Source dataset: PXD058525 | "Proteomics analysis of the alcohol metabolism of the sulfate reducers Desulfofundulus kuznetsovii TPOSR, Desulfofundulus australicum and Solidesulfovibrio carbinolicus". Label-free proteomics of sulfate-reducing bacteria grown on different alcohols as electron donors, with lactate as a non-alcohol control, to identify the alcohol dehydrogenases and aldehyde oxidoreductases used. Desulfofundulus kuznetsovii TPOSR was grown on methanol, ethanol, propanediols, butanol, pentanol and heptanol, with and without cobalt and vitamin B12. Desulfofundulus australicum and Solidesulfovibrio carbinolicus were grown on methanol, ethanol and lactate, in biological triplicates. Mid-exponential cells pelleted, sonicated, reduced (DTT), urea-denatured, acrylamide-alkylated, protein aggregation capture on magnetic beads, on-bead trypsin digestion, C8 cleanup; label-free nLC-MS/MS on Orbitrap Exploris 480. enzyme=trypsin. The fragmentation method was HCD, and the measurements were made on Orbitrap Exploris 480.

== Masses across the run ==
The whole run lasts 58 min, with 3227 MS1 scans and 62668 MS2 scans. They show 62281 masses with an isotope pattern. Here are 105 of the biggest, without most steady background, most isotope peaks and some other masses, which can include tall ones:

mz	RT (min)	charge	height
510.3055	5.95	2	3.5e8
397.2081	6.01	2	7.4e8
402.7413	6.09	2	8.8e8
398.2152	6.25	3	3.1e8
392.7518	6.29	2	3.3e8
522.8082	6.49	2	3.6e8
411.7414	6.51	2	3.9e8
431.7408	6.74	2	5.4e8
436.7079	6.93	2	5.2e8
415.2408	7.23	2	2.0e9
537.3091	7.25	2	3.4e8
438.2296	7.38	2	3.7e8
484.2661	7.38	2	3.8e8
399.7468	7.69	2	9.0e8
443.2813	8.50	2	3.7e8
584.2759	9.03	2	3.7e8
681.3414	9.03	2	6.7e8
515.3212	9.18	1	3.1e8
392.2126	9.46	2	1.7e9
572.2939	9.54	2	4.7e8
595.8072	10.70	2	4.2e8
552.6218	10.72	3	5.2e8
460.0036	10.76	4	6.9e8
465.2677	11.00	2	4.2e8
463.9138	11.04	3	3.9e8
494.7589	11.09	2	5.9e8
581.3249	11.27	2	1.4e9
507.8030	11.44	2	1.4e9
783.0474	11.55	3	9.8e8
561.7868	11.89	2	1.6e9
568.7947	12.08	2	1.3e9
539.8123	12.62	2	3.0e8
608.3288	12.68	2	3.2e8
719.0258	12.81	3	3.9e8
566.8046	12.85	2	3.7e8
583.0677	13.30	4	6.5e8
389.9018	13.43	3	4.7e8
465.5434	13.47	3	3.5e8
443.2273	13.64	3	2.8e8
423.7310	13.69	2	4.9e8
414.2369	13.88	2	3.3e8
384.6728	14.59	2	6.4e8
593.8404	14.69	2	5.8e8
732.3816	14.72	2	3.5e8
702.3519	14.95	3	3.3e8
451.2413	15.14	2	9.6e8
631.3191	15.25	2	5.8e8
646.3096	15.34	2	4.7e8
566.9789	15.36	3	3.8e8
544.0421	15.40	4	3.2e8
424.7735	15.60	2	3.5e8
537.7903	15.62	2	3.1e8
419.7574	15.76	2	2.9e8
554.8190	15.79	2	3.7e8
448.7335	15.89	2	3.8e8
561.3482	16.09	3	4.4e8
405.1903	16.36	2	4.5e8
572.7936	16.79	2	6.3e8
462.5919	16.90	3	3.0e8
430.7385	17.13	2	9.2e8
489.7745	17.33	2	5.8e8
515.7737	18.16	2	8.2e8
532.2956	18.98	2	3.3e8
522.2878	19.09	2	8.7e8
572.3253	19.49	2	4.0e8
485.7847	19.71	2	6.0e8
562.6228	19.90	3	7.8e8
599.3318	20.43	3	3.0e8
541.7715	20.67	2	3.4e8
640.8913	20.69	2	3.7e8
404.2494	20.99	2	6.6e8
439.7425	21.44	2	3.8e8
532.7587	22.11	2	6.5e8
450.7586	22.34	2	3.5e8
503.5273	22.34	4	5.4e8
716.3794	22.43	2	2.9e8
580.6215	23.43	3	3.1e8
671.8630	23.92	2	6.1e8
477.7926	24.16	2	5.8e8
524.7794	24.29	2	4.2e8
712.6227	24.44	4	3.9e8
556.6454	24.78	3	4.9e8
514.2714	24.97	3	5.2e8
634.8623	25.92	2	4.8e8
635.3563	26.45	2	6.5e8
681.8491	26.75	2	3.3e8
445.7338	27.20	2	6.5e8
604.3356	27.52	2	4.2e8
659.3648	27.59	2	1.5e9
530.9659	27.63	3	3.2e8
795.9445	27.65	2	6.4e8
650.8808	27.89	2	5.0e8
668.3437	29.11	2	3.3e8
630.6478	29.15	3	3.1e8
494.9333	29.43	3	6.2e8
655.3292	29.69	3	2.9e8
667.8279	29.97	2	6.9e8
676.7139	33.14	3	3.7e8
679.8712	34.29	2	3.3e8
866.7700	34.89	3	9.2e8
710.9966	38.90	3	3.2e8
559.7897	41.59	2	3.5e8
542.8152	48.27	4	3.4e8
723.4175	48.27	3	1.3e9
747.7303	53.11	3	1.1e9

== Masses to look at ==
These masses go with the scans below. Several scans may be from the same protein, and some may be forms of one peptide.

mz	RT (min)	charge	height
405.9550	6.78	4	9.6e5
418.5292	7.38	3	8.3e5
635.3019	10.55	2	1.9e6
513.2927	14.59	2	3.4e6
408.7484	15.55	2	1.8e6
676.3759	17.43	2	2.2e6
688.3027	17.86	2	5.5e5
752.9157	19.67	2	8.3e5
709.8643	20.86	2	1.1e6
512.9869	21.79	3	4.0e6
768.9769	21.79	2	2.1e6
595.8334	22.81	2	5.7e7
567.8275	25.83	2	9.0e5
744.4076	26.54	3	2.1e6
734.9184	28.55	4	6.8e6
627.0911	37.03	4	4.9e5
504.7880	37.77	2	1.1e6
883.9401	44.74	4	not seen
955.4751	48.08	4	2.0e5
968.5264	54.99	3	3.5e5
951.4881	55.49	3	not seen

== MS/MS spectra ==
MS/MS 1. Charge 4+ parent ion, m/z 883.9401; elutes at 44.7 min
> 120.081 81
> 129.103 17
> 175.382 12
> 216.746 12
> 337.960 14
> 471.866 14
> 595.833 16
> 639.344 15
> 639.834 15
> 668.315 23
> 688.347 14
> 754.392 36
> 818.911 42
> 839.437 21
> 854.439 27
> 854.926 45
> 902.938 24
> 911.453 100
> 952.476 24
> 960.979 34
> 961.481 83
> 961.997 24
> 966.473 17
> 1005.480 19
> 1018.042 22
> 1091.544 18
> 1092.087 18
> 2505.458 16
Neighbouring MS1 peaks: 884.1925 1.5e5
Identified fragments:
  911.45 y(16)++
  120.08 Imm-F
  818.91 y(14)++
  754.39 y(13)++
  960.98 y(17)++
  854.44 y(15)++
  902.94 y(16)-NH3++
  952.48 y(17)-NH3++
  595.83 y(10)++
  639.34 y(11)++
  688.35 b(7)
Putative peptide: TGEGMLVGNSSAFTFLVNAETESNPYVAARPFR
P(correct): 90%
From: 3-dehydroquinate synthase II family protein (C3Y92_17725, A0A4P6HQJ3, Solidesulfovibrio carbinolicus)

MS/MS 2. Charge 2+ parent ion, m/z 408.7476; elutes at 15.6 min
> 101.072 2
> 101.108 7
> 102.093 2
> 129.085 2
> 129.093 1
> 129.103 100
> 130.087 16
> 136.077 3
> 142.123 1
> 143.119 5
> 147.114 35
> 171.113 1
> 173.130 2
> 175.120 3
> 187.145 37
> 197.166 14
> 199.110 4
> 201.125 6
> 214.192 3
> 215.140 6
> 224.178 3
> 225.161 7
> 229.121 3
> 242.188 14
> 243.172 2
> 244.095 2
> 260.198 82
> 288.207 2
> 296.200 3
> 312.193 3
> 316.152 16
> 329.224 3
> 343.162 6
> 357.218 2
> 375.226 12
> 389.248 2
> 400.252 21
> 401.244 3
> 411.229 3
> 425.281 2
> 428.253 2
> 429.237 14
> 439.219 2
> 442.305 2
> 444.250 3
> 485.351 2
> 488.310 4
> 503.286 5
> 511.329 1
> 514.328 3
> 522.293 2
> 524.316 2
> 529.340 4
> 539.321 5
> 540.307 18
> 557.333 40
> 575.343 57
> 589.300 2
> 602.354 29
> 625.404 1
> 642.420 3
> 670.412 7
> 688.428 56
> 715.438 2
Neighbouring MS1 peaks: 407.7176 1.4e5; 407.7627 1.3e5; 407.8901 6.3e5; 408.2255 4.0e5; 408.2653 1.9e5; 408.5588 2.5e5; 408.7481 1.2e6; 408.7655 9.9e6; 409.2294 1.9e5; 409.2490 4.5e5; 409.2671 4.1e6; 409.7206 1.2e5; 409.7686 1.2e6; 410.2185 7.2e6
Identified fragments:
  129.10 y(1)-H2O
  260.20 y(2)
  187.15 a(2)
  147.11 y(1)
  602.35 y(5)
  130.09 y(1)-NH3
  242.19 y(2)-H2O
  101.11 Imm-K
  343.16 internal VNE
  215.14 b(2)
  503.29 y(4)
  296.20 b(3)-H2O
  411.23 b(4)-NH3
  715.44 y(6)
  243.17 y(2)-NH3
  428.25 b(4)
Putative peptide: TIVNELK
P(correct): 90%
From: 3-dehydroquinate synthase II family protein (C3Y92_17725, A0A4P6HQJ3, Solidesulfovibrio carbinolicus)

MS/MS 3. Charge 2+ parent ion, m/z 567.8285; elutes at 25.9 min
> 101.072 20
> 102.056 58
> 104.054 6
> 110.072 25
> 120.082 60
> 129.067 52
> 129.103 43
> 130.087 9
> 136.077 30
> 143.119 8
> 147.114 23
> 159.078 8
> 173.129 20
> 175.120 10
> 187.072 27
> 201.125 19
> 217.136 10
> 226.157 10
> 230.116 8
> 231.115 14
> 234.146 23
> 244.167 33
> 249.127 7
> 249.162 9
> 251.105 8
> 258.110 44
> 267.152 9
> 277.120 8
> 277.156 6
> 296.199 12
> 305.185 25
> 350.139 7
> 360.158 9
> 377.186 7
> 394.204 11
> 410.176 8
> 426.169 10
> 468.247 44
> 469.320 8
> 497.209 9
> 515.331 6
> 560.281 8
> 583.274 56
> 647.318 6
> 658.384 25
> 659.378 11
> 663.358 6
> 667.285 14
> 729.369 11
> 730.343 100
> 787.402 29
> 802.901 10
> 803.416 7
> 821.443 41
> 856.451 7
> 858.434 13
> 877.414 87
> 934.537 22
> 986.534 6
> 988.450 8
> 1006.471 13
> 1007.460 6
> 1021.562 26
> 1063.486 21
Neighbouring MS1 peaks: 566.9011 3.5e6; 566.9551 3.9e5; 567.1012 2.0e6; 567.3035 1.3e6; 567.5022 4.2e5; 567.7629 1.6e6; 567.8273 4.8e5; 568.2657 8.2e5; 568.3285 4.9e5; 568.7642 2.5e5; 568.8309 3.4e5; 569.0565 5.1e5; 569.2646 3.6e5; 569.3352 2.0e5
Identified fragments:
  102.06 Imm-E
  129.10 y(1)-H2O
  821.44 y(7)
  244.17 y(2)
  136.08 Imm-Y
  1021.56 y(9)
  658.38 y(6)
  147.11 y(1)
  934.54 y(8)
  173.13 a(2)
  201.13 b(2)
  296.20 b(3)-H2O
  226.16 y(2)-H2O
  130.09 y(1)-NH3
Putative peptide: ISLYAETLPK
P(correct): 99%
From: Transferase (C3Y92_04720, A0A4V0YQK1, Solidesulfovibrio carbinolicus)
Apparently also in the isolation window: AGEFFDYASK/2 at m/z 567.76, with b(2) 129.07, y(2) 234.15, b(3) 258.11, y(3) 305.19, y(4) 468.25, y(5) 583.27, y(6) 730.34, y(7) 877.41, y(9) 1063.49

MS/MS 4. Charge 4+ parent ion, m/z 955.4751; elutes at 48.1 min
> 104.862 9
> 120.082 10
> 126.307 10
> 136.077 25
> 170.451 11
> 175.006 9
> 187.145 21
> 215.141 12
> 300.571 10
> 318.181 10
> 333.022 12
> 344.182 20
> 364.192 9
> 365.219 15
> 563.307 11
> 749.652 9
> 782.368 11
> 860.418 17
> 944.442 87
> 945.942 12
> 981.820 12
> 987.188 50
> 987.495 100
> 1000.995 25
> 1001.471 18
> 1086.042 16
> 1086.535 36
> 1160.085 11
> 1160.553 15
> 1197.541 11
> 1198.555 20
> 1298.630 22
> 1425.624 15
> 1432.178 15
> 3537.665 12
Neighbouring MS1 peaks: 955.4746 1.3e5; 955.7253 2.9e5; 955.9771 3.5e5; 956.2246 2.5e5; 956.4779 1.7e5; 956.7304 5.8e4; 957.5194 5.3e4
Identified fragments:
  944.44 y(15)++
  1086.54 y(18)++ M+1
  1001.00 y(16)++
  136.08 Imm-Y
  187.15 a(2)
  344.18 b(3)
  860.42 b(8)
  1086.04 y(18)++
  365.22 internal PPAV
  215.14 b(2)
  563.31 y(4)
  1197.54 y(9)
  120.08 Imm-F
  318.18 internal FAV
Putative peptide: TLEWATASPPAVYNFAVIPEVHDIDAFWDMKER
P(correct): 90%
From: Cytochrome o ubiquinol oxidase subunit I (cyoB, A0A4P6HZK3, Solidesulfovibrio carbinolicus)

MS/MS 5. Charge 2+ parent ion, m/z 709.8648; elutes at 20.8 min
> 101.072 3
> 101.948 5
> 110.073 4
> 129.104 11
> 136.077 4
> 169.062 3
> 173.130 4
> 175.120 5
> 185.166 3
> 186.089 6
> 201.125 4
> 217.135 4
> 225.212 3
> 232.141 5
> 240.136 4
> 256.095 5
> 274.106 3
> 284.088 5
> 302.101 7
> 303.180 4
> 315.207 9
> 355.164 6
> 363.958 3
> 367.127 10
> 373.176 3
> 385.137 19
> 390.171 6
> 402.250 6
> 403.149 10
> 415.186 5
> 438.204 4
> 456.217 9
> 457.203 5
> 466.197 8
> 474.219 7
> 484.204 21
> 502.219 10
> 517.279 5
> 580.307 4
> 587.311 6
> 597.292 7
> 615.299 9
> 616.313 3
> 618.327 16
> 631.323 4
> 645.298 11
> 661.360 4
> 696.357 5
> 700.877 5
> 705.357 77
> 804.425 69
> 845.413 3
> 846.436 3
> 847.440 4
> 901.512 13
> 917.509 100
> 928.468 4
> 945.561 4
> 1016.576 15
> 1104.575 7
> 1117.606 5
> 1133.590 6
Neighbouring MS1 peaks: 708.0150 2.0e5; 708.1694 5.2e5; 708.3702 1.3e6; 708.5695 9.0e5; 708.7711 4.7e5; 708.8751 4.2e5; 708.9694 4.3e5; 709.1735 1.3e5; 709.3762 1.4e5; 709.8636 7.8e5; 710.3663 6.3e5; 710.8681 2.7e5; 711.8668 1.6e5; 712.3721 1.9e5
Identified fragments:
  917.51 y(9)
  705.36 y(7)
  804.43 y(8)
  484.20 b(5)-H2O
  385.14 b(4)-H2O
  618.33 y(6)
  1016.58 y(10)
  502.22 b(5)
  403.15 b(4)
  615.30 b(6)
  597.29 b(6)-H2O
  302.10 b(3)
  474.22 a(5)
  587.31 a(6)
  402.25 y(4)
  232.14 y(2)
  175.12 y(1)
  284.09 b(3)-H2O
  696.36 b(7)-H2O
  517.28 y(5)
  303.18 y(3)
  201.13 internal TV
  173.13 internal TV-CO
  169.06 b(2)-H2O
  373.18 internal GDTV
  274.11 a(3)
Putative peptide: EGDTVLVSTDVAGR
P(correct): 99%
From: 3-dehydroquinate synthase II family protein (C3Y92_17725, A0A4P6HQJ3, Solidesulfovibrio carbinolicus)

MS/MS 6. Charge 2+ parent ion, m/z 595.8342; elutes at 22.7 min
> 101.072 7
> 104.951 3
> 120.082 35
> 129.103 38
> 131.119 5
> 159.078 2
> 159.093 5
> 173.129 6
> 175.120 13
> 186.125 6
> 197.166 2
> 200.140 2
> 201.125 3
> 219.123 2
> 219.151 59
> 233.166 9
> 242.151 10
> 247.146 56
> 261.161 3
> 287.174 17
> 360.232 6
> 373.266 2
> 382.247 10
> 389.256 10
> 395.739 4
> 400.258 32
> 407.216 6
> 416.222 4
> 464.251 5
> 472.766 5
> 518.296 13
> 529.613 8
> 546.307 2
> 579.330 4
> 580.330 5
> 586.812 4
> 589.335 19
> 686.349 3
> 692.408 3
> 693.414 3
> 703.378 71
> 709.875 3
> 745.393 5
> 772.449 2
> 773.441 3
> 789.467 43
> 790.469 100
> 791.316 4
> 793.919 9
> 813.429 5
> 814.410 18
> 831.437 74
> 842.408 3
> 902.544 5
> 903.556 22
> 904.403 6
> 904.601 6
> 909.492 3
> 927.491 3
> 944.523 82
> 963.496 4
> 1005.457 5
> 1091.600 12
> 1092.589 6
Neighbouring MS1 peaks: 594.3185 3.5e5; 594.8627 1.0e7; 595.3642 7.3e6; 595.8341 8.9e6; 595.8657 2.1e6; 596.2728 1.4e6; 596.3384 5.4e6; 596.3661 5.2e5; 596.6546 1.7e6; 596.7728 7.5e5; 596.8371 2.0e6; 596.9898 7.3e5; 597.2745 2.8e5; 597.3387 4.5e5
Identified fragments:
  944.52 y(8)
  831.44 y(7)
  703.38 y(6)
  219.15 a(2)
  247.15 b(2)
  120.08 Imm-F
  589.34 y(5)
  814.41 y(7)-NH3
  175.12 y(1)
  518.30 y(4)
  1091.60 y(9)
  242.15 internal LQ
  389.26 y(3)
  233.17 internal FL-CO
  101.07 Imm-Q
  407.22 y(7)-H2O++
  360.23 b(3)
  464.25 y(8)-NH3++
  472.77 y(8)++
  813.43 y(7)-H2O
  416.22 y(7)++
  261.16 internal FL
  686.35 y(6)-NH3
  927.49 y(8)-NH3
Putative peptide: VFLQNAETIR
P(correct): 99%
From: 3-dehydroquinate synthase II family protein (C3Y92_17725, A0A4P6HQJ3, Solidesulfovibrio carbinolicus)
Apparently also in the isolation window: TGKLPIGTFVR/2 at m/z 594.86, with b(2) 159.08, b(3) 287.17, b(4) 400.26, y(5) 579.33, y(7) 789.47

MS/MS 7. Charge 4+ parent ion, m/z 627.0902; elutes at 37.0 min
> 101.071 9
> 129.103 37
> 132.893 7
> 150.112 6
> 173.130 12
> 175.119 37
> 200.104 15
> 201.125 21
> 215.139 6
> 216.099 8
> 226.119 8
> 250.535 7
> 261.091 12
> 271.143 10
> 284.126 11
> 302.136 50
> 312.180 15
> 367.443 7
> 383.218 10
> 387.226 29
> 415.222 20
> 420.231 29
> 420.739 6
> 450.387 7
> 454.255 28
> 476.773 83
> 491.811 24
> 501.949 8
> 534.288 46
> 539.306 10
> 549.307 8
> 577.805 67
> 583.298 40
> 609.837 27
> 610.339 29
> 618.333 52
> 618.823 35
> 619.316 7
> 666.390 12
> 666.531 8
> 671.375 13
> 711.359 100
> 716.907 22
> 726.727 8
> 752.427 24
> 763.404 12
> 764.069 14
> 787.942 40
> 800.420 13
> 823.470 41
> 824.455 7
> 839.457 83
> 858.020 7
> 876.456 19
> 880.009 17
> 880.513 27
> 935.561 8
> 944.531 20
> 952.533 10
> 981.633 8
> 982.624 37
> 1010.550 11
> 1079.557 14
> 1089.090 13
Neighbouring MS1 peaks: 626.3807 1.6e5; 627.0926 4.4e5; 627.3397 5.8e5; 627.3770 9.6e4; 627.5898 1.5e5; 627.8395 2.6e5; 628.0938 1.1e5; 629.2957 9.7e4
Identified fragments:
  823.47 y(16)++
  787.94 y(15)++
  175.12 y(1)
  610.34 y(6)
  387.23 internal ATIT
  609.84 y(11)++
  880.51 y(17)++ M+1
  752.43 y(14)++
  716.91 y(13)++
  201.13 b(2)
  944.53 y(18)++
  876.46 y(8)
  880.01 y(17)++
  312.18 y(2)
  1089.09 y(21)++
  666.39 y(12)++
  173.13 a(2)
  539.31 y(5)
  101.07 Imm-Q
  501.95 y(14)+++
  549.31 y(16)+++
Putative peptide: LSQGTMELAAATITKIEHAGLGHR
P(correct): 99%
From: 3-dehydroquinate synthase II family protein (C3Y92_17725, A0A4P6HQJ3, Solidesulfovibrio carbinolicus)

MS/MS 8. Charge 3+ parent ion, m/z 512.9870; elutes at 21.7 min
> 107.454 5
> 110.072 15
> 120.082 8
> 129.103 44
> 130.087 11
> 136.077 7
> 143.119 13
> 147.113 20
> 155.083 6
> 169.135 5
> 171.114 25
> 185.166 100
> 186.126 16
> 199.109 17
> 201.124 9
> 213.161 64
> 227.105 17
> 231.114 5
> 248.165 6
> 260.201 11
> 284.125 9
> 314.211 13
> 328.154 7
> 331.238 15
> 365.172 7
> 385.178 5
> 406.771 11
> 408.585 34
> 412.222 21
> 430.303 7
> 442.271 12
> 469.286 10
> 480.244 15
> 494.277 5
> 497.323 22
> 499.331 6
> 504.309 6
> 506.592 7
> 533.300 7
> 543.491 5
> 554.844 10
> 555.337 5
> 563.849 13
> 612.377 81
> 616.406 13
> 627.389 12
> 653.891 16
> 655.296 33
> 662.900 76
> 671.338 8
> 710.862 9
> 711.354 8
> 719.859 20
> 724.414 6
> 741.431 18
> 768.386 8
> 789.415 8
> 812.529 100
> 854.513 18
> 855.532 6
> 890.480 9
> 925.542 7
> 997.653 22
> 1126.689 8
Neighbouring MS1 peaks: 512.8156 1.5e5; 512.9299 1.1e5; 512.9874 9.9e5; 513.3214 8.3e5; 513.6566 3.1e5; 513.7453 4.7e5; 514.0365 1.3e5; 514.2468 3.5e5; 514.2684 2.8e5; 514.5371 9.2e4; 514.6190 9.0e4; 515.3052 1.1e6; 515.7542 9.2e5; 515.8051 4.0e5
Identified fragments:
  812.53 y(8)
  185.17 a(2)
  612.38 y(12)++
  662.90 y(13)++
  213.16 b(2)
  129.10 y(1)-H2O
  408.59 y(12)+++
  171.11 internal VA
  997.65 y(10)
  412.22 internal PEGK
  147.11 y(1)
  227.11 internal PE
  199.11 internal TP
  186.13 internal GK
  653.89 y(13)-H2O++
  331.24 y(3)
  616.41 y(6)
  314.21 b(3)
  143.12 internal VA-CO
  563.85 y(11)++
  442.27 y(13)+++
  130.09 y(1)-NH3
  406.77 y(8)++
  260.20 y(2)
  554.84 y(11)-H2O++
  201.12 internal VT
  284.13 internal PEG
  1126.69 y(11)
  328.15 internal TPE
  430.30 y(4)
  499.33 y(10)++
  555.34 y(11)-NH3++
  385.18 internal TPEG
Putative peptide: LVTPEGKPVSVVALK
P(correct): 99%
From: 3-dehydroquinate synthase II family protein (C3Y92_17725, A0A4P6HQJ3, Solidesulfovibrio carbinolicus)

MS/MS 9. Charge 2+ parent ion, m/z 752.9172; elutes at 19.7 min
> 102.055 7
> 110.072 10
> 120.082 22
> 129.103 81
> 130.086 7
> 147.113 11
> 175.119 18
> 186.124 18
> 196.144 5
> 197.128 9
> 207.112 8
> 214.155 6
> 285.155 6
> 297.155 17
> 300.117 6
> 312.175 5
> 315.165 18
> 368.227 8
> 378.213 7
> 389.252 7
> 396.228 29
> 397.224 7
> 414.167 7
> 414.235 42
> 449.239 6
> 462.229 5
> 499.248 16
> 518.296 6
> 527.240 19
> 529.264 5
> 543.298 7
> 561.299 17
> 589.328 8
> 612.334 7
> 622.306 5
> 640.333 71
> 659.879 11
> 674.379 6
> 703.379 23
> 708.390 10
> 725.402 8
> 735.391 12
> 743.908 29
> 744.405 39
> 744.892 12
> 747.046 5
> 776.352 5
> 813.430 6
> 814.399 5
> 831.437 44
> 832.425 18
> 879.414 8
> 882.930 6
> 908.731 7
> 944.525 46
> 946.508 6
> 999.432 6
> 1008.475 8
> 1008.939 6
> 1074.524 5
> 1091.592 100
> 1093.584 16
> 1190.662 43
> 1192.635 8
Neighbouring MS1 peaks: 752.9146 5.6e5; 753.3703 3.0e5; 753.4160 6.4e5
Relative to scan 6, this peptide measures about 314.17 Da heavier. Shared peaks include scan 6's y(1), y(3), y(4), y(5), y(6), y(7), y(8) and y(9). Moved by the same mass: scan 6's b(2) to 561.30 (b(5) here).
Identified fragments:
  1091.59 y(9)
  944.53 y(8)
  831.44 y(7)
  1190.66 y(10)
  414.24 b(4)
  744.41 prec-NH3++
  396.23 b(4)-H2O
  743.91 prec-H2O++
  703.38 y(6)
  120.08 Imm-F
  175.12 y(1)
  315.17 b(3)
  186.12 internal GK
  297.16 b(3)-H2O
  561.30 b(5)
  659.88 y(11)++
  589.33 y(5)
  543.30 b(5)-H2O
  102.06 a(1)
  389.25 y(3)
  518.30 y(4)
  813.43 y(7)-H2O
  674.38 b(6)
  814.40 y(7)-NH3
Putative peptide: EGKVFLQNAETIR
P(correct): 99%
From: 3-dehydroquinate synthase II family protein (C3Y92_17725, A0A4P6HQJ3, Solidesulfovibrio carbinolicus)

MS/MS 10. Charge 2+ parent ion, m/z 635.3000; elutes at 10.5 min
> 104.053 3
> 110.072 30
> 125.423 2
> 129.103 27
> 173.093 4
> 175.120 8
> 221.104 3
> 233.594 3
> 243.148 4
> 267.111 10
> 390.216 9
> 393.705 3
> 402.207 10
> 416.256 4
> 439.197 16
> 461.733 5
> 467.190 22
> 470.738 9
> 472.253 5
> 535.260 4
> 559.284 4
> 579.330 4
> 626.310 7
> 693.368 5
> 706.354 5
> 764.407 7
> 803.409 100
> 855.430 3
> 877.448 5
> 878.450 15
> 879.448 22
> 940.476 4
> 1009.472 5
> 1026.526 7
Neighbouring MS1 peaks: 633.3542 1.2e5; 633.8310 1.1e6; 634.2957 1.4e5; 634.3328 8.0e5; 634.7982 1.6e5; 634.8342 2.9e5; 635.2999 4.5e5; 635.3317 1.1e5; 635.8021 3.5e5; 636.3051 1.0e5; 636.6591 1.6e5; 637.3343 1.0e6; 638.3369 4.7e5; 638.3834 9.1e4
Identified fragments:
  803.41 y(7)
  110.07 Imm-H
  467.19 b(4)
  439.20 b(8)-H2O++
  267.11 internal EH
  402.21 y(7)++
  470.74 y(8)++
  175.12 y(1)
  706.35 y(6)
  461.73 y(8)-H2O++
  472.25 y(4)
  559.28 y(5)
  173.09 a(2)
  940.48 y(8)
  535.26 y(9)++
Putative peptide: AEEHPFSPAER
P(correct): 99%
From: Transferase (C3Y92_04720, A0A4V0YQK1, Solidesulfovibrio carbinolicus)

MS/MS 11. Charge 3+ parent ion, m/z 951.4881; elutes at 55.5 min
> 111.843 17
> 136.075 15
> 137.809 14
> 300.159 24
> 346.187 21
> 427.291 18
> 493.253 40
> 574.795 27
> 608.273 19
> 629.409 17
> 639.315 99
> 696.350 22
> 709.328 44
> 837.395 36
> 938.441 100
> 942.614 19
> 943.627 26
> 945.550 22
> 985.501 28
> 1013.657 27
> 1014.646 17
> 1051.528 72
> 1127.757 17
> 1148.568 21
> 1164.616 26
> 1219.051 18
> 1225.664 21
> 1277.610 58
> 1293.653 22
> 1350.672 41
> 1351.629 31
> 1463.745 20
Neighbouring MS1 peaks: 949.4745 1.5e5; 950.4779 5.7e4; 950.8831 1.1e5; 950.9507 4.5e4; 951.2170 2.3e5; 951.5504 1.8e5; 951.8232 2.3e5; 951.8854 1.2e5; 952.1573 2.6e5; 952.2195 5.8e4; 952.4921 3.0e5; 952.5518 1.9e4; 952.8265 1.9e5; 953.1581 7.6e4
Identified fragments: no assignments
Putative peptide: unidentified

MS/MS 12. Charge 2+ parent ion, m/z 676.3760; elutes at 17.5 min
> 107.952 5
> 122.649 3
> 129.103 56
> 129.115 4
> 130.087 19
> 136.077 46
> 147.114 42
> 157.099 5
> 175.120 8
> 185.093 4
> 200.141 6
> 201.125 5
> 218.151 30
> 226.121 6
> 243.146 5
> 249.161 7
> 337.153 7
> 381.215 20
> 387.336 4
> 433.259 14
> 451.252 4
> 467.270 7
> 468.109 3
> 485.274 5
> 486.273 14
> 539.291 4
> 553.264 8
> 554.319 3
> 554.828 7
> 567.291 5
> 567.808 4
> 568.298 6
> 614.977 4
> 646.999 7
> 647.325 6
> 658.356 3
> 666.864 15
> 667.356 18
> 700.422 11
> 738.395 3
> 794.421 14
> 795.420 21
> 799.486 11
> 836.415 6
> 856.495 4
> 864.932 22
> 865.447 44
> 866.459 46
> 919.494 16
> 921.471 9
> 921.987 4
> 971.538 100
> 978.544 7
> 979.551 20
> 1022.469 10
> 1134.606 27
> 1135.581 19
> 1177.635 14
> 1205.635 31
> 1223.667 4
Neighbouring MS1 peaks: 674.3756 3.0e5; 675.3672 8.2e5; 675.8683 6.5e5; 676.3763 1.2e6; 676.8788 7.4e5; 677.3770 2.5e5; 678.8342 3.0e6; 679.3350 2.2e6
Identified fragments:
  971.54 b(9)
  129.10 y(1)-H2O
  136.08 Imm-Y
  147.11 y(1)
  1205.64 b(11)
  218.15 y(2)
  1134.61 b(10)
  381.22 y(3)
  130.09 y(1)-NH3
  919.49 y(9)
  486.27 b(9)++
  433.26 b(3)
  799.49 b(7)
  700.42 b(6)
  553.26 y(5)
  249.16 a(2)
  200.14 y(2)-H2O
  157.10 internal VG
  201.13 y(2)-NH3
  129.12 Imm-R
  567.81 b(10)++
Putative peptide: IYRPVAVGDYAK
P(correct): 99%
From: Transferase (C3Y92_04720, A0A4V0YQK1, Solidesulfovibrio carbinolicus)

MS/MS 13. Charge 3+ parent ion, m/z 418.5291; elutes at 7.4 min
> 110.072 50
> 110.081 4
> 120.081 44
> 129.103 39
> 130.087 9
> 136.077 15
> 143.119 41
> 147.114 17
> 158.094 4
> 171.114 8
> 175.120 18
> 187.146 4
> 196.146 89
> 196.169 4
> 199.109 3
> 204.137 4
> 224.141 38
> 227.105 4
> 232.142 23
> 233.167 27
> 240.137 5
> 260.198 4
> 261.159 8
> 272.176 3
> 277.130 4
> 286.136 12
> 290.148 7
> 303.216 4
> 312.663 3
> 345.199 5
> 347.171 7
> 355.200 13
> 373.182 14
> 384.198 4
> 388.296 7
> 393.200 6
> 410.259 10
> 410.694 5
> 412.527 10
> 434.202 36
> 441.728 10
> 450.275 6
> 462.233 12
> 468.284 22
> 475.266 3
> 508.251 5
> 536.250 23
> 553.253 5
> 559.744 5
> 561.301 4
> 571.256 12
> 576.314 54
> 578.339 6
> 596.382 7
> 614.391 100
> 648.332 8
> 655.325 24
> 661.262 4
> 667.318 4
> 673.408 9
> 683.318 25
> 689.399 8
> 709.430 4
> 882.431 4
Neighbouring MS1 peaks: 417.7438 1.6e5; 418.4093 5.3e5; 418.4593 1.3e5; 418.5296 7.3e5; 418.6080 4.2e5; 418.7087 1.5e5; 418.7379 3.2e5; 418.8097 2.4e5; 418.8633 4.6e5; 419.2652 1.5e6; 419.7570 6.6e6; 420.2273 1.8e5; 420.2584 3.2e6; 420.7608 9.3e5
Identified fragments:
  110.07 Imm-H
  120.08 Imm-F
  434.20 y(4)
  683.32 b(5)
  655.33 a(5)
  536.25 b(4)
  232.14 y(2)
  175.12 y(1)
  136.08 Imm-Y
  373.18 b(3)
  571.26 y(5)
  286.14 y(5)++
  412.53 prec-H2O+++
  347.17 y(3)
  553.25 y(5)-H2O
  410.69 b(6)++
  508.25 a(4)
  158.09 y(1)-NH3
  277.13 y(5)-H2O++
Putative peptide: RSEYFHSDGR
P(correct): 99%
From: Molybdopterin oxidoreductase (C3Y92_16645, A0A4P6HNF2, Solidesulfovibrio carbinolicus)

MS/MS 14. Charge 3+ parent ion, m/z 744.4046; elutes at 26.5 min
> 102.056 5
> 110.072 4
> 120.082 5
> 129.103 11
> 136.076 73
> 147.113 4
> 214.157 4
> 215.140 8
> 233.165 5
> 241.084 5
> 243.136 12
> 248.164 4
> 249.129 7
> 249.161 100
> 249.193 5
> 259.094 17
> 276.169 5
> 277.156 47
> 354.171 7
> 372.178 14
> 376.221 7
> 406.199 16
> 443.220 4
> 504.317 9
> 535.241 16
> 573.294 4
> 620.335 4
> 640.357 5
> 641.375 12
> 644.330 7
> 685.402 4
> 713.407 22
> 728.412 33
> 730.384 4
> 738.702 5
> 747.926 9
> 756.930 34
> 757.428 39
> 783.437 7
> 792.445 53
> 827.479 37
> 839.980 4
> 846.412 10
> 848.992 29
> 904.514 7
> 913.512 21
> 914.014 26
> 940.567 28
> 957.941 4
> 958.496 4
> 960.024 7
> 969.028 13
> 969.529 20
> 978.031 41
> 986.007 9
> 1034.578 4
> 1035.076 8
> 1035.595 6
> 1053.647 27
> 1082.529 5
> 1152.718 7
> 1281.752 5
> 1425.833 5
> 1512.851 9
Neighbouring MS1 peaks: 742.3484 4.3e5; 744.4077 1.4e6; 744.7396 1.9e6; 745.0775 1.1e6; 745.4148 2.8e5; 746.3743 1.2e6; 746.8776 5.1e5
Identified fragments:
  249.16 a(2)
  136.08 Imm-Y
  792.45 y(16)++
  277.16 b(2)
  978.03 y(19)++
  757.43 y(15)++ M+1
  827.48 y(8)
  756.93 y(15)++
  728.41 y(7)
  848.99 y(17)++
  940.57 y(9)
  1053.65 y(10)
  914.01 y(18)++ M+1
  713.41 y(14)++
  913.51 y(18)++
  969.53 y(19)-NH3++
  259.09 internal EE
  535.24 b(4)
  406.20 b(3)
  372.18 internal LEE
  969.03 y(19)-H2O++
  243.14 internal LE
  641.38 y(6)
  129.10 y(1)-H2O
  1512.85 y(15)
  747.93 y(15)-H2O++
  504.32 y(5)
  215.14 internal LE-CO
  1035.08 y(20)++ M+1
  904.51 y(18)-H2O++
  354.17 internal LEE-H2O
  1152.72 y(11)
  376.22 y(4)
  783.44 y(16)-H2O++
  1281.75 y(12)
  241.08 internal EE-H2O
  102.06 Imm-E
  1425.83 y(14)
  147.11 y(1)
  839.98 y(17)-H2O++
  110.07 Imm-H
  1034.58 y(20)++
  248.16 y(2)
Putative peptide: YLEELASGSEVLIVSHKGATK
P(correct): 99%
From: 3-dehydroquinate synthase II family protein (C3Y92_17725, A0A4P6HQJ3, Solidesulfovibrio carbinolicus)

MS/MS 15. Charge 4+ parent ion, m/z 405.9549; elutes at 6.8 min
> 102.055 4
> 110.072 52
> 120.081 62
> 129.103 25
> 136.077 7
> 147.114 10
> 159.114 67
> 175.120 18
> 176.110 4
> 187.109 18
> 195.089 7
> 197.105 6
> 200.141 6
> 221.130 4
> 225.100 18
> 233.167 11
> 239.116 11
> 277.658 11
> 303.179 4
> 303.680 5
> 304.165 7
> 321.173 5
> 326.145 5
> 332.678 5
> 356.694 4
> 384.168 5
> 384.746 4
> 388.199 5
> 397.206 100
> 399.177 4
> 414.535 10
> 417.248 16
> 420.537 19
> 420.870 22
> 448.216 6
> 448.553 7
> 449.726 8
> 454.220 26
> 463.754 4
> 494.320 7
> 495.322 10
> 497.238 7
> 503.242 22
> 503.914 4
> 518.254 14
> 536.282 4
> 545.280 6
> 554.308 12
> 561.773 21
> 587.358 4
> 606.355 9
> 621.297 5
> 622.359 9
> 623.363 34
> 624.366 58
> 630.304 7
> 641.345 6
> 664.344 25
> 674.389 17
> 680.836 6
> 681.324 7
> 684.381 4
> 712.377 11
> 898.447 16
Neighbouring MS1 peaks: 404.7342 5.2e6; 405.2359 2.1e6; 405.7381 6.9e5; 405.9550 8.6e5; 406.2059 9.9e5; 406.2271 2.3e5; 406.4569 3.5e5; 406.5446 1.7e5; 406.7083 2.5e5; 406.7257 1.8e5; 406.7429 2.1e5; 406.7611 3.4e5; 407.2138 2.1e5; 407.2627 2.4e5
Identified fragments:
  120.08 Imm-F
  110.07 Imm-H
  454.22 y(12)+++
  503.24 y(13)+++
  420.87 y(11)+++ M+1
  561.77 y(10)++
  420.54 y(11)+++
  175.12 y(1)
  417.25 y(3)
  898.45 y(8)
  518.25 y(9)++
  554.31 y(4)
  233.17 a(2)
  712.38 y(6)
  277.66 y(4)++
  449.73 y(8)++
  630.30 y(11)++
  304.17 y(2)
  641.35 y(5)
  680.84 y(12)++
  621.30 y(11)-H2O++
  321.17 y(5)++
  356.69 y(6)++
  102.06 Imm-E
Putative peptide: IFTHSHGEASHIER
P(correct): 99%
From: Transferase (C3Y92_04720, A0A4V0YQK1, Solidesulfovibrio carbinolicus)

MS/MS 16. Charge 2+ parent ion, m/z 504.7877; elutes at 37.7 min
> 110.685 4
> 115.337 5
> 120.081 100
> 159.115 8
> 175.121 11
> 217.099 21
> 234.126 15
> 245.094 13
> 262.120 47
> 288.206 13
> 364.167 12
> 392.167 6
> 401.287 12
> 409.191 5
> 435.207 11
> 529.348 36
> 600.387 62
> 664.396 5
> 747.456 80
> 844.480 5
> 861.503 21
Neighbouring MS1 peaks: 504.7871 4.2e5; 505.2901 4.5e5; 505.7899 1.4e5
Identified fragments:
  120.08 Imm-F
  747.46 y(6)
  600.39 y(5)
  262.12 b(2)
  529.35 y(4)
  861.50 y(7)
  234.13 a(2)
  245.09 b(2)-NH3
  288.21 y(2)
  401.29 y(3)
  175.12 y(1)
  392.17 b(3)-NH3
  844.48 y(7)-NH3
  409.19 b(3)
Putative peptide: FNFAQLLR
P(correct): 99%
From: Transferase (C3Y92_04720, A0A4V0YQK1, Solidesulfovibrio carbinolicus)

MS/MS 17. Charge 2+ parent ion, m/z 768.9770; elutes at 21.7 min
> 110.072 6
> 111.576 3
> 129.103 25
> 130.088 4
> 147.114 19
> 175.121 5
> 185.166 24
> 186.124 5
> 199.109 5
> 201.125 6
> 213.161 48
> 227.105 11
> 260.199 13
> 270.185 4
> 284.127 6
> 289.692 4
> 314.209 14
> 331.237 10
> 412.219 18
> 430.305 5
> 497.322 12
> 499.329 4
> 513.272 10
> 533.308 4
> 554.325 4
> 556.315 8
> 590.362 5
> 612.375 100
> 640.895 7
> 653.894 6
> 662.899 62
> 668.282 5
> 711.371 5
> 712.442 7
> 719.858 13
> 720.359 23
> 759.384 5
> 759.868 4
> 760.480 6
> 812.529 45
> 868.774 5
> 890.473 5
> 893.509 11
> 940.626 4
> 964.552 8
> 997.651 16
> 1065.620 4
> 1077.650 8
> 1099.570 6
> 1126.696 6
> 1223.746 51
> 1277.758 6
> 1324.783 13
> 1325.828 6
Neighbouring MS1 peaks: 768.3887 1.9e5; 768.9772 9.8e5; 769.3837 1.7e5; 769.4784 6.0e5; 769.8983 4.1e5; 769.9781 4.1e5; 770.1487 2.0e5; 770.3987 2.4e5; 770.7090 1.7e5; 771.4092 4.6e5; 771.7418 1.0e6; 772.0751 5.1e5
Same neutral mass as scan 8, in a different charge state and at about the same time. Recurring here: that scan's y(3), y(4), y(8), y(10), y(10)++, y(11), y(12)++ and y(13)++.
Identified fragments:
  612.38 y(12)++
  662.90 y(13)++
  1223.75 y(12)
  213.16 b(2)
  812.53 y(8)
  129.10 y(1)-H2O
  185.17 a(2)
  147.11 y(1)
  412.22 internal PEGK
  997.65 y(10)
  314.21 b(3)
  260.20 y(2)
  1324.78 y(13)
  227.11 internal PE
  331.24 y(3)
  712.44 y(14)++
  653.89 y(13)-H2O++
  1277.76 b(13)
  1126.70 y(11)
  201.13 internal VT
  284.13 internal PEG
  430.31 y(4)
  186.12 internal GK
  199.11 internal TP
  499.33 y(10)++
  270.19 internal VVA
  130.09 y(1)-NH3
  940.63 y(9)
  554.33 b(11)++
Putative peptide: LVTPEGKPVSVVALK
P(correct): 99%
From: 3-dehydroquinate synthase II family protein (C3Y92_17725, A0A4P6HQJ3, Solidesulfovibrio carbinolicus)

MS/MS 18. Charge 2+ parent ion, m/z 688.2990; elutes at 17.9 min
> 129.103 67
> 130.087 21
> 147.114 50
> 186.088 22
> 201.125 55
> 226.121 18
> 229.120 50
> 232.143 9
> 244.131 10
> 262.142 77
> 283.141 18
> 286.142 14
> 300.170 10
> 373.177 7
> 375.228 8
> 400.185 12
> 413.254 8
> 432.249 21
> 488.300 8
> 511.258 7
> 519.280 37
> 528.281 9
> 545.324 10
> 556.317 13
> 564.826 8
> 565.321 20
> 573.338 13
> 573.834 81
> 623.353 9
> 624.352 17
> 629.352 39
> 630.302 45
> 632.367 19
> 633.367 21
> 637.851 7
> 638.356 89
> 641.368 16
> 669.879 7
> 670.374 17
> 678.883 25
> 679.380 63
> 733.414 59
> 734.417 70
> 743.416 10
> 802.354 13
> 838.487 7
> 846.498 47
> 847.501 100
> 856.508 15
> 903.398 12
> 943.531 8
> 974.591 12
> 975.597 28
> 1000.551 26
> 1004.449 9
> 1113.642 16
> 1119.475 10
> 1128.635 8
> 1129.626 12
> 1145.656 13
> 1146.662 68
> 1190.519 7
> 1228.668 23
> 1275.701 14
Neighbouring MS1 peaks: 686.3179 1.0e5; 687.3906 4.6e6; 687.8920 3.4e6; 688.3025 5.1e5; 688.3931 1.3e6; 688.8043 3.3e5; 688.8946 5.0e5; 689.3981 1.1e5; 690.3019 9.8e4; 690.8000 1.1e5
Identified fragments:
  630.30 y(5)
  186.09 b(2)
  802.35 y(7)
  903.40 y(8)
  1119.48 y(10)
  1004.45 y(9)
  232.14 y(2)
  1190.52 y(11)
Putative peptide: ANADTTGDPWDGR
P(correct): 90%
From: Cytochrome o ubiquinol oxidase subunit I (cyoB, A0A4P6HZK3, Solidesulfovibrio carbinolicus)
Apparently also in the isolation window: VEGNKLTLSGIDK/2 at m/z 687.39, with y(1) 147.11, b(2) 229.12, y(2) 262.14, b(3) 286.14, y(3) 375.23, b(4) 400.19, y(4) 432.25, y(5) 519.28, b(5) 528.28, y(6) 632.37, b(6) 641.37, y(7) 733.41, y(8) 846.50, y(9) 974.59, y(11) 1145.66

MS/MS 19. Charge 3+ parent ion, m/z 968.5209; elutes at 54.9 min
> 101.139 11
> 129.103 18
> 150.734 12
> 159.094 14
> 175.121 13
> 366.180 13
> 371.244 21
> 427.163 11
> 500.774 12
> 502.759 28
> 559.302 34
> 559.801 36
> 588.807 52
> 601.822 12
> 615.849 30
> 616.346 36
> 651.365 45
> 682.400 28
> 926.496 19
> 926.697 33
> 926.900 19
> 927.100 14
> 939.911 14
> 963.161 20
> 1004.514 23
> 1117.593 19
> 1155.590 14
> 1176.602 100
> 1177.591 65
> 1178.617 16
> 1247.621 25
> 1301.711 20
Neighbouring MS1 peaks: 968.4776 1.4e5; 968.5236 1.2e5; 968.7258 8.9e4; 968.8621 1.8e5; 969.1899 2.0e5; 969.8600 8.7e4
Identified fragments:
  1176.60 y(10)
  588.81 y(10)++
  651.37 b(12)++
  559.80 b(10)++ M+1
  616.35 b(11)++ M+1
  559.30 b(10)++
  615.85 b(11)++
  502.76 b(9)++
  1247.62 y(11)
  1004.51 b(9)
  1301.71 b(12)
  1117.59 b(10)
  366.18 b(3)
  175.12 y(1)
Putative peptide: VHEPEAVLELLAIIEAPPLEYDTVSR
P(correct): 90%
From: Transferase (C3Y92_04720, A0A4V0YQK1, Solidesulfovibrio carbinolicus)

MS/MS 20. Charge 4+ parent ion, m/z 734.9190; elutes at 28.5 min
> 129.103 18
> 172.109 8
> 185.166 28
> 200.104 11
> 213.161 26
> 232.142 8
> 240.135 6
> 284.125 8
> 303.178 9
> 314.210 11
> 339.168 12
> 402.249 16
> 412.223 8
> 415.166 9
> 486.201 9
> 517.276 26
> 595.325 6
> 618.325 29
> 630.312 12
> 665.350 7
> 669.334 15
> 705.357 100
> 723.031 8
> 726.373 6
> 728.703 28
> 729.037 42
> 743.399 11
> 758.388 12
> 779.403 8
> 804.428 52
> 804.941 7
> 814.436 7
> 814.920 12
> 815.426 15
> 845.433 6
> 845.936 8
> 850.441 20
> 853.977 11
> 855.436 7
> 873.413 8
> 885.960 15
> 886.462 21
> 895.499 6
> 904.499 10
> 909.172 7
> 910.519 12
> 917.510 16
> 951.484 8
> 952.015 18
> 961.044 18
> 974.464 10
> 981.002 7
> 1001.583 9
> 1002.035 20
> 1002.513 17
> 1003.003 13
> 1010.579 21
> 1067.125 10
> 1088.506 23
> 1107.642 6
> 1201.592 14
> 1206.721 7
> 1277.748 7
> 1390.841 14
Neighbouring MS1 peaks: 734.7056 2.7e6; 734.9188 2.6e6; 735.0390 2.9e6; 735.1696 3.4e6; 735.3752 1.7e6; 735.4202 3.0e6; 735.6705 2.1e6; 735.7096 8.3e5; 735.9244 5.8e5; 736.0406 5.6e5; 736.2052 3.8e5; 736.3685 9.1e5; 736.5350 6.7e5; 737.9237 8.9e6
Compared with scan 17, this peptide measures about 1399.71 Da heavier. Recurring here: that scan's b(2), b(3) and b(13).
Identified fragments:
  705.36 y(7)
  804.43 y(8)
  618.33 y(6)
  185.17 a(2)
  213.16 b(2)
  517.28 y(5)
  1010.58 b(20)++
  961.04 b(19)++
  402.25 y(4)
  917.51 y(9)
  1390.84 b(14)
  910.52 b(18)++
  314.21 b(3)
  1067.13 b(21)++
  303.18 y(3)
  232.14 y(2)
  412.22 internal PEGK
  284.13 internal PEG
  1277.75 b(13)
  1206.72 b(12)
  1107.64 b(11)
Putative peptide: LVTPEGKPVSVVALKEGDTVLVSTDVAGR
P(correct): 99%
From: 3-dehydroquinate synthase II family protein (C3Y92_17725, A0A4P6HQJ3, Solidesulfovibrio carbinolicus)
Apparently also in the isolation window: QATMAAAVEKINTDYTVYGR/3 at m/z 734.70, with b(2) 200.10, y(5) 595.33, y(6) 758.39, y(7) 873.41, y(8) 974.46, y(9) 1088.51, y(10) 1201.59

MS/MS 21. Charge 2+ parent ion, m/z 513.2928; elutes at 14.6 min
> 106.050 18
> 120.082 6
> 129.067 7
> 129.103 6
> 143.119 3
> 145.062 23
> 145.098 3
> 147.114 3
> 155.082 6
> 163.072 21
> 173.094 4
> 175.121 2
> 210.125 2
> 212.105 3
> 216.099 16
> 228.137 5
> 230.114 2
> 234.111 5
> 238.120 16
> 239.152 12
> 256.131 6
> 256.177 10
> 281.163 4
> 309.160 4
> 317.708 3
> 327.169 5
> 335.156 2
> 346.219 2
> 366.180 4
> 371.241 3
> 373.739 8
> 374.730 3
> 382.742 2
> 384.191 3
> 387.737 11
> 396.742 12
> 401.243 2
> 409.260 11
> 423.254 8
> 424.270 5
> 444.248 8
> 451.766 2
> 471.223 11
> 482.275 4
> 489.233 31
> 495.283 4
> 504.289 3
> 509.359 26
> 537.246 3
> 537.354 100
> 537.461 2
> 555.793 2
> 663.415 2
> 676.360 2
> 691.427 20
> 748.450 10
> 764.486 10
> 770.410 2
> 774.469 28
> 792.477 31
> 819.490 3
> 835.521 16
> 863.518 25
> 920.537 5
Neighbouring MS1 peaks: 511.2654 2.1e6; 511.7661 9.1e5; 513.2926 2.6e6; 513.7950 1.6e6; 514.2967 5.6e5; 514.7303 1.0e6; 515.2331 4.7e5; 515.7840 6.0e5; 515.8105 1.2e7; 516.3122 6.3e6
Identified fragments:
  537.35 b(5)
  792.48 b(8)
  489.23 y(6)
  774.47 b(8)-H2O
  509.36 a(5)
  863.52 b(9)
  145.06 y(2)-H2O
  163.07 y(2)
  691.43 b(7)
  106.05 y(1)
  216.10 y(3)-H2O
  238.12 internal PGT-H2O
  835.52 a(9)
  239.15 b(2)-NH3
  396.74 b(8)++
  387.74 b(8)-H2O++
  471.22 y(6)-H2O
  764.49 a(8)
  256.18 b(2)
  423.25 b(9)-H2O++
  129.07 internal AG
  256.13 internal PGT
  155.08 internal PG
  327.17 internal PGTA
  424.27 b(4)
  920.54 b(10)
  234.11 y(3)
  173.09 internal TA
  317.71 b(6)++
  504.29 prec-H2O++
  384.19 internal PGTAG
  145.10 internal TA-CO
  212.11 internal GTA-H2O
  770.41 y(9)
  335.16 y(4)
  451.77 b(10)-H2O++
  346.22 b(7)++
  230.11 internal GTA
Putative peptide: VRPALPGTAGS
P(correct): 99%
From: Cytochrome o ubiquinol oxidase subunit I (cyoB, A0A4P6HZK3, Solidesulfovibrio carbinolicus)

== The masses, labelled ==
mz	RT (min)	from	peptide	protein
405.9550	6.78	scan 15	IFTHSHGEASHIER	Transferase (A0A4V0YQK1)
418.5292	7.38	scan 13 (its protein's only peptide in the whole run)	RSEYFHSDGR	Molybdopterin oxidoreductase (A0A4P6HNF2) (rests on one peptide)
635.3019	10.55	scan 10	AEEHPFSPAER	Transferase (A0A4V0YQK1)
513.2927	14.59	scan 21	VRPALPGTAGS	cyoB
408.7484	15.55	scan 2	TIVNELK	3-dehydroquinate synthase II family protein (A0A4P6HQJ3)
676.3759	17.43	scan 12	IYRPVAVGDYAK	Transferase (A0A4V0YQK1)
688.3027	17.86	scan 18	ANADTTGDPWDGR	cyoB
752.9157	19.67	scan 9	EGKVFLQNAETIR	3-dehydroquinate synthase II family protein (A0A4P6HQJ3)
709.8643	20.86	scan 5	EGDTVLVSTDVAGR	3-dehydroquinate synthase II family protein (A0A4P6HQJ3)
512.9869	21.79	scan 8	LVTPEGKPVSVVALK	3-dehydroquinate synthase II family protein (A0A4P6HQJ3)
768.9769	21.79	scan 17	LVTPEGKPVSVVALK	3-dehydroquinate synthase II family protein (A0A4P6HQJ3)
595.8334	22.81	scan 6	VFLQNAETIR	3-dehydroquinate synthase II family protein (A0A4P6HQJ3)
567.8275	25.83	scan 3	ISLYAETLPK	Transferase (A0A4V0YQK1)
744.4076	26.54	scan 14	YLEELASGSEVLIVSHKGATK	3-dehydroquinate synthase II family protein (A0A4P6HQJ3)
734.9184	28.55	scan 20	LVTPEGKPVSVVALKEGDTVLVSTDVAGR	3-dehydroquinate synthase II family protein (A0A4P6HQJ3)
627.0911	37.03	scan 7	LSQGTMELAAATITKIEHAGLGHR	3-dehydroquinate synthase II family protein (A0A4P6HQJ3)
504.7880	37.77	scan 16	FNFAQLLR	Transferase (A0A4V0YQK1)
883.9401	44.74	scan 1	TGEGMLVGNSSAFTFLVNAETESNPYVAARPFR	3-dehydroquinate synthase II family protein (A0A4P6HQJ3)
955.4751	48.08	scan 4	TLEWATASPPAVYNFAVIPEVHDIDAFWDMKER	cyoB
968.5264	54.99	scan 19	VHEPEAVLELLAIIEAPPLEYDTVSR	Transferase (A0A4V0YQK1)
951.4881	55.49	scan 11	unassigned	-

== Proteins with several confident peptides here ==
- Scans 1, 2, 5, 6, 7, 8, 9, 14, 17 and 20: 9 peptides of 3-dehydroquinate synthase II family protein (C3Y92_17725, A0A4P6HQJ3, Solidesulfovibrio carbinolicus). These scans cover residues 133-163, 174-206, 225-245 and 270-311 of its 324 residues.
- Scans 3, 10, 12, 15, 16 and 19: 6 peptides of Transferase (C3Y92_04720, A0A4V0YQK1, Solidesulfovibrio carbinolicus). These scans cover residues 19-65, 113-120 and 153-178 of its 240 residues.
- Scans 4, 18 and 21: 3 peptides of Cytochrome o ubiquinol oxidase subunit I (cyoB, A0A4P6HZK3, Solidesulfovibrio carbinolicus). These scans cover residues 525-570 and 651-661 of its 661 residues.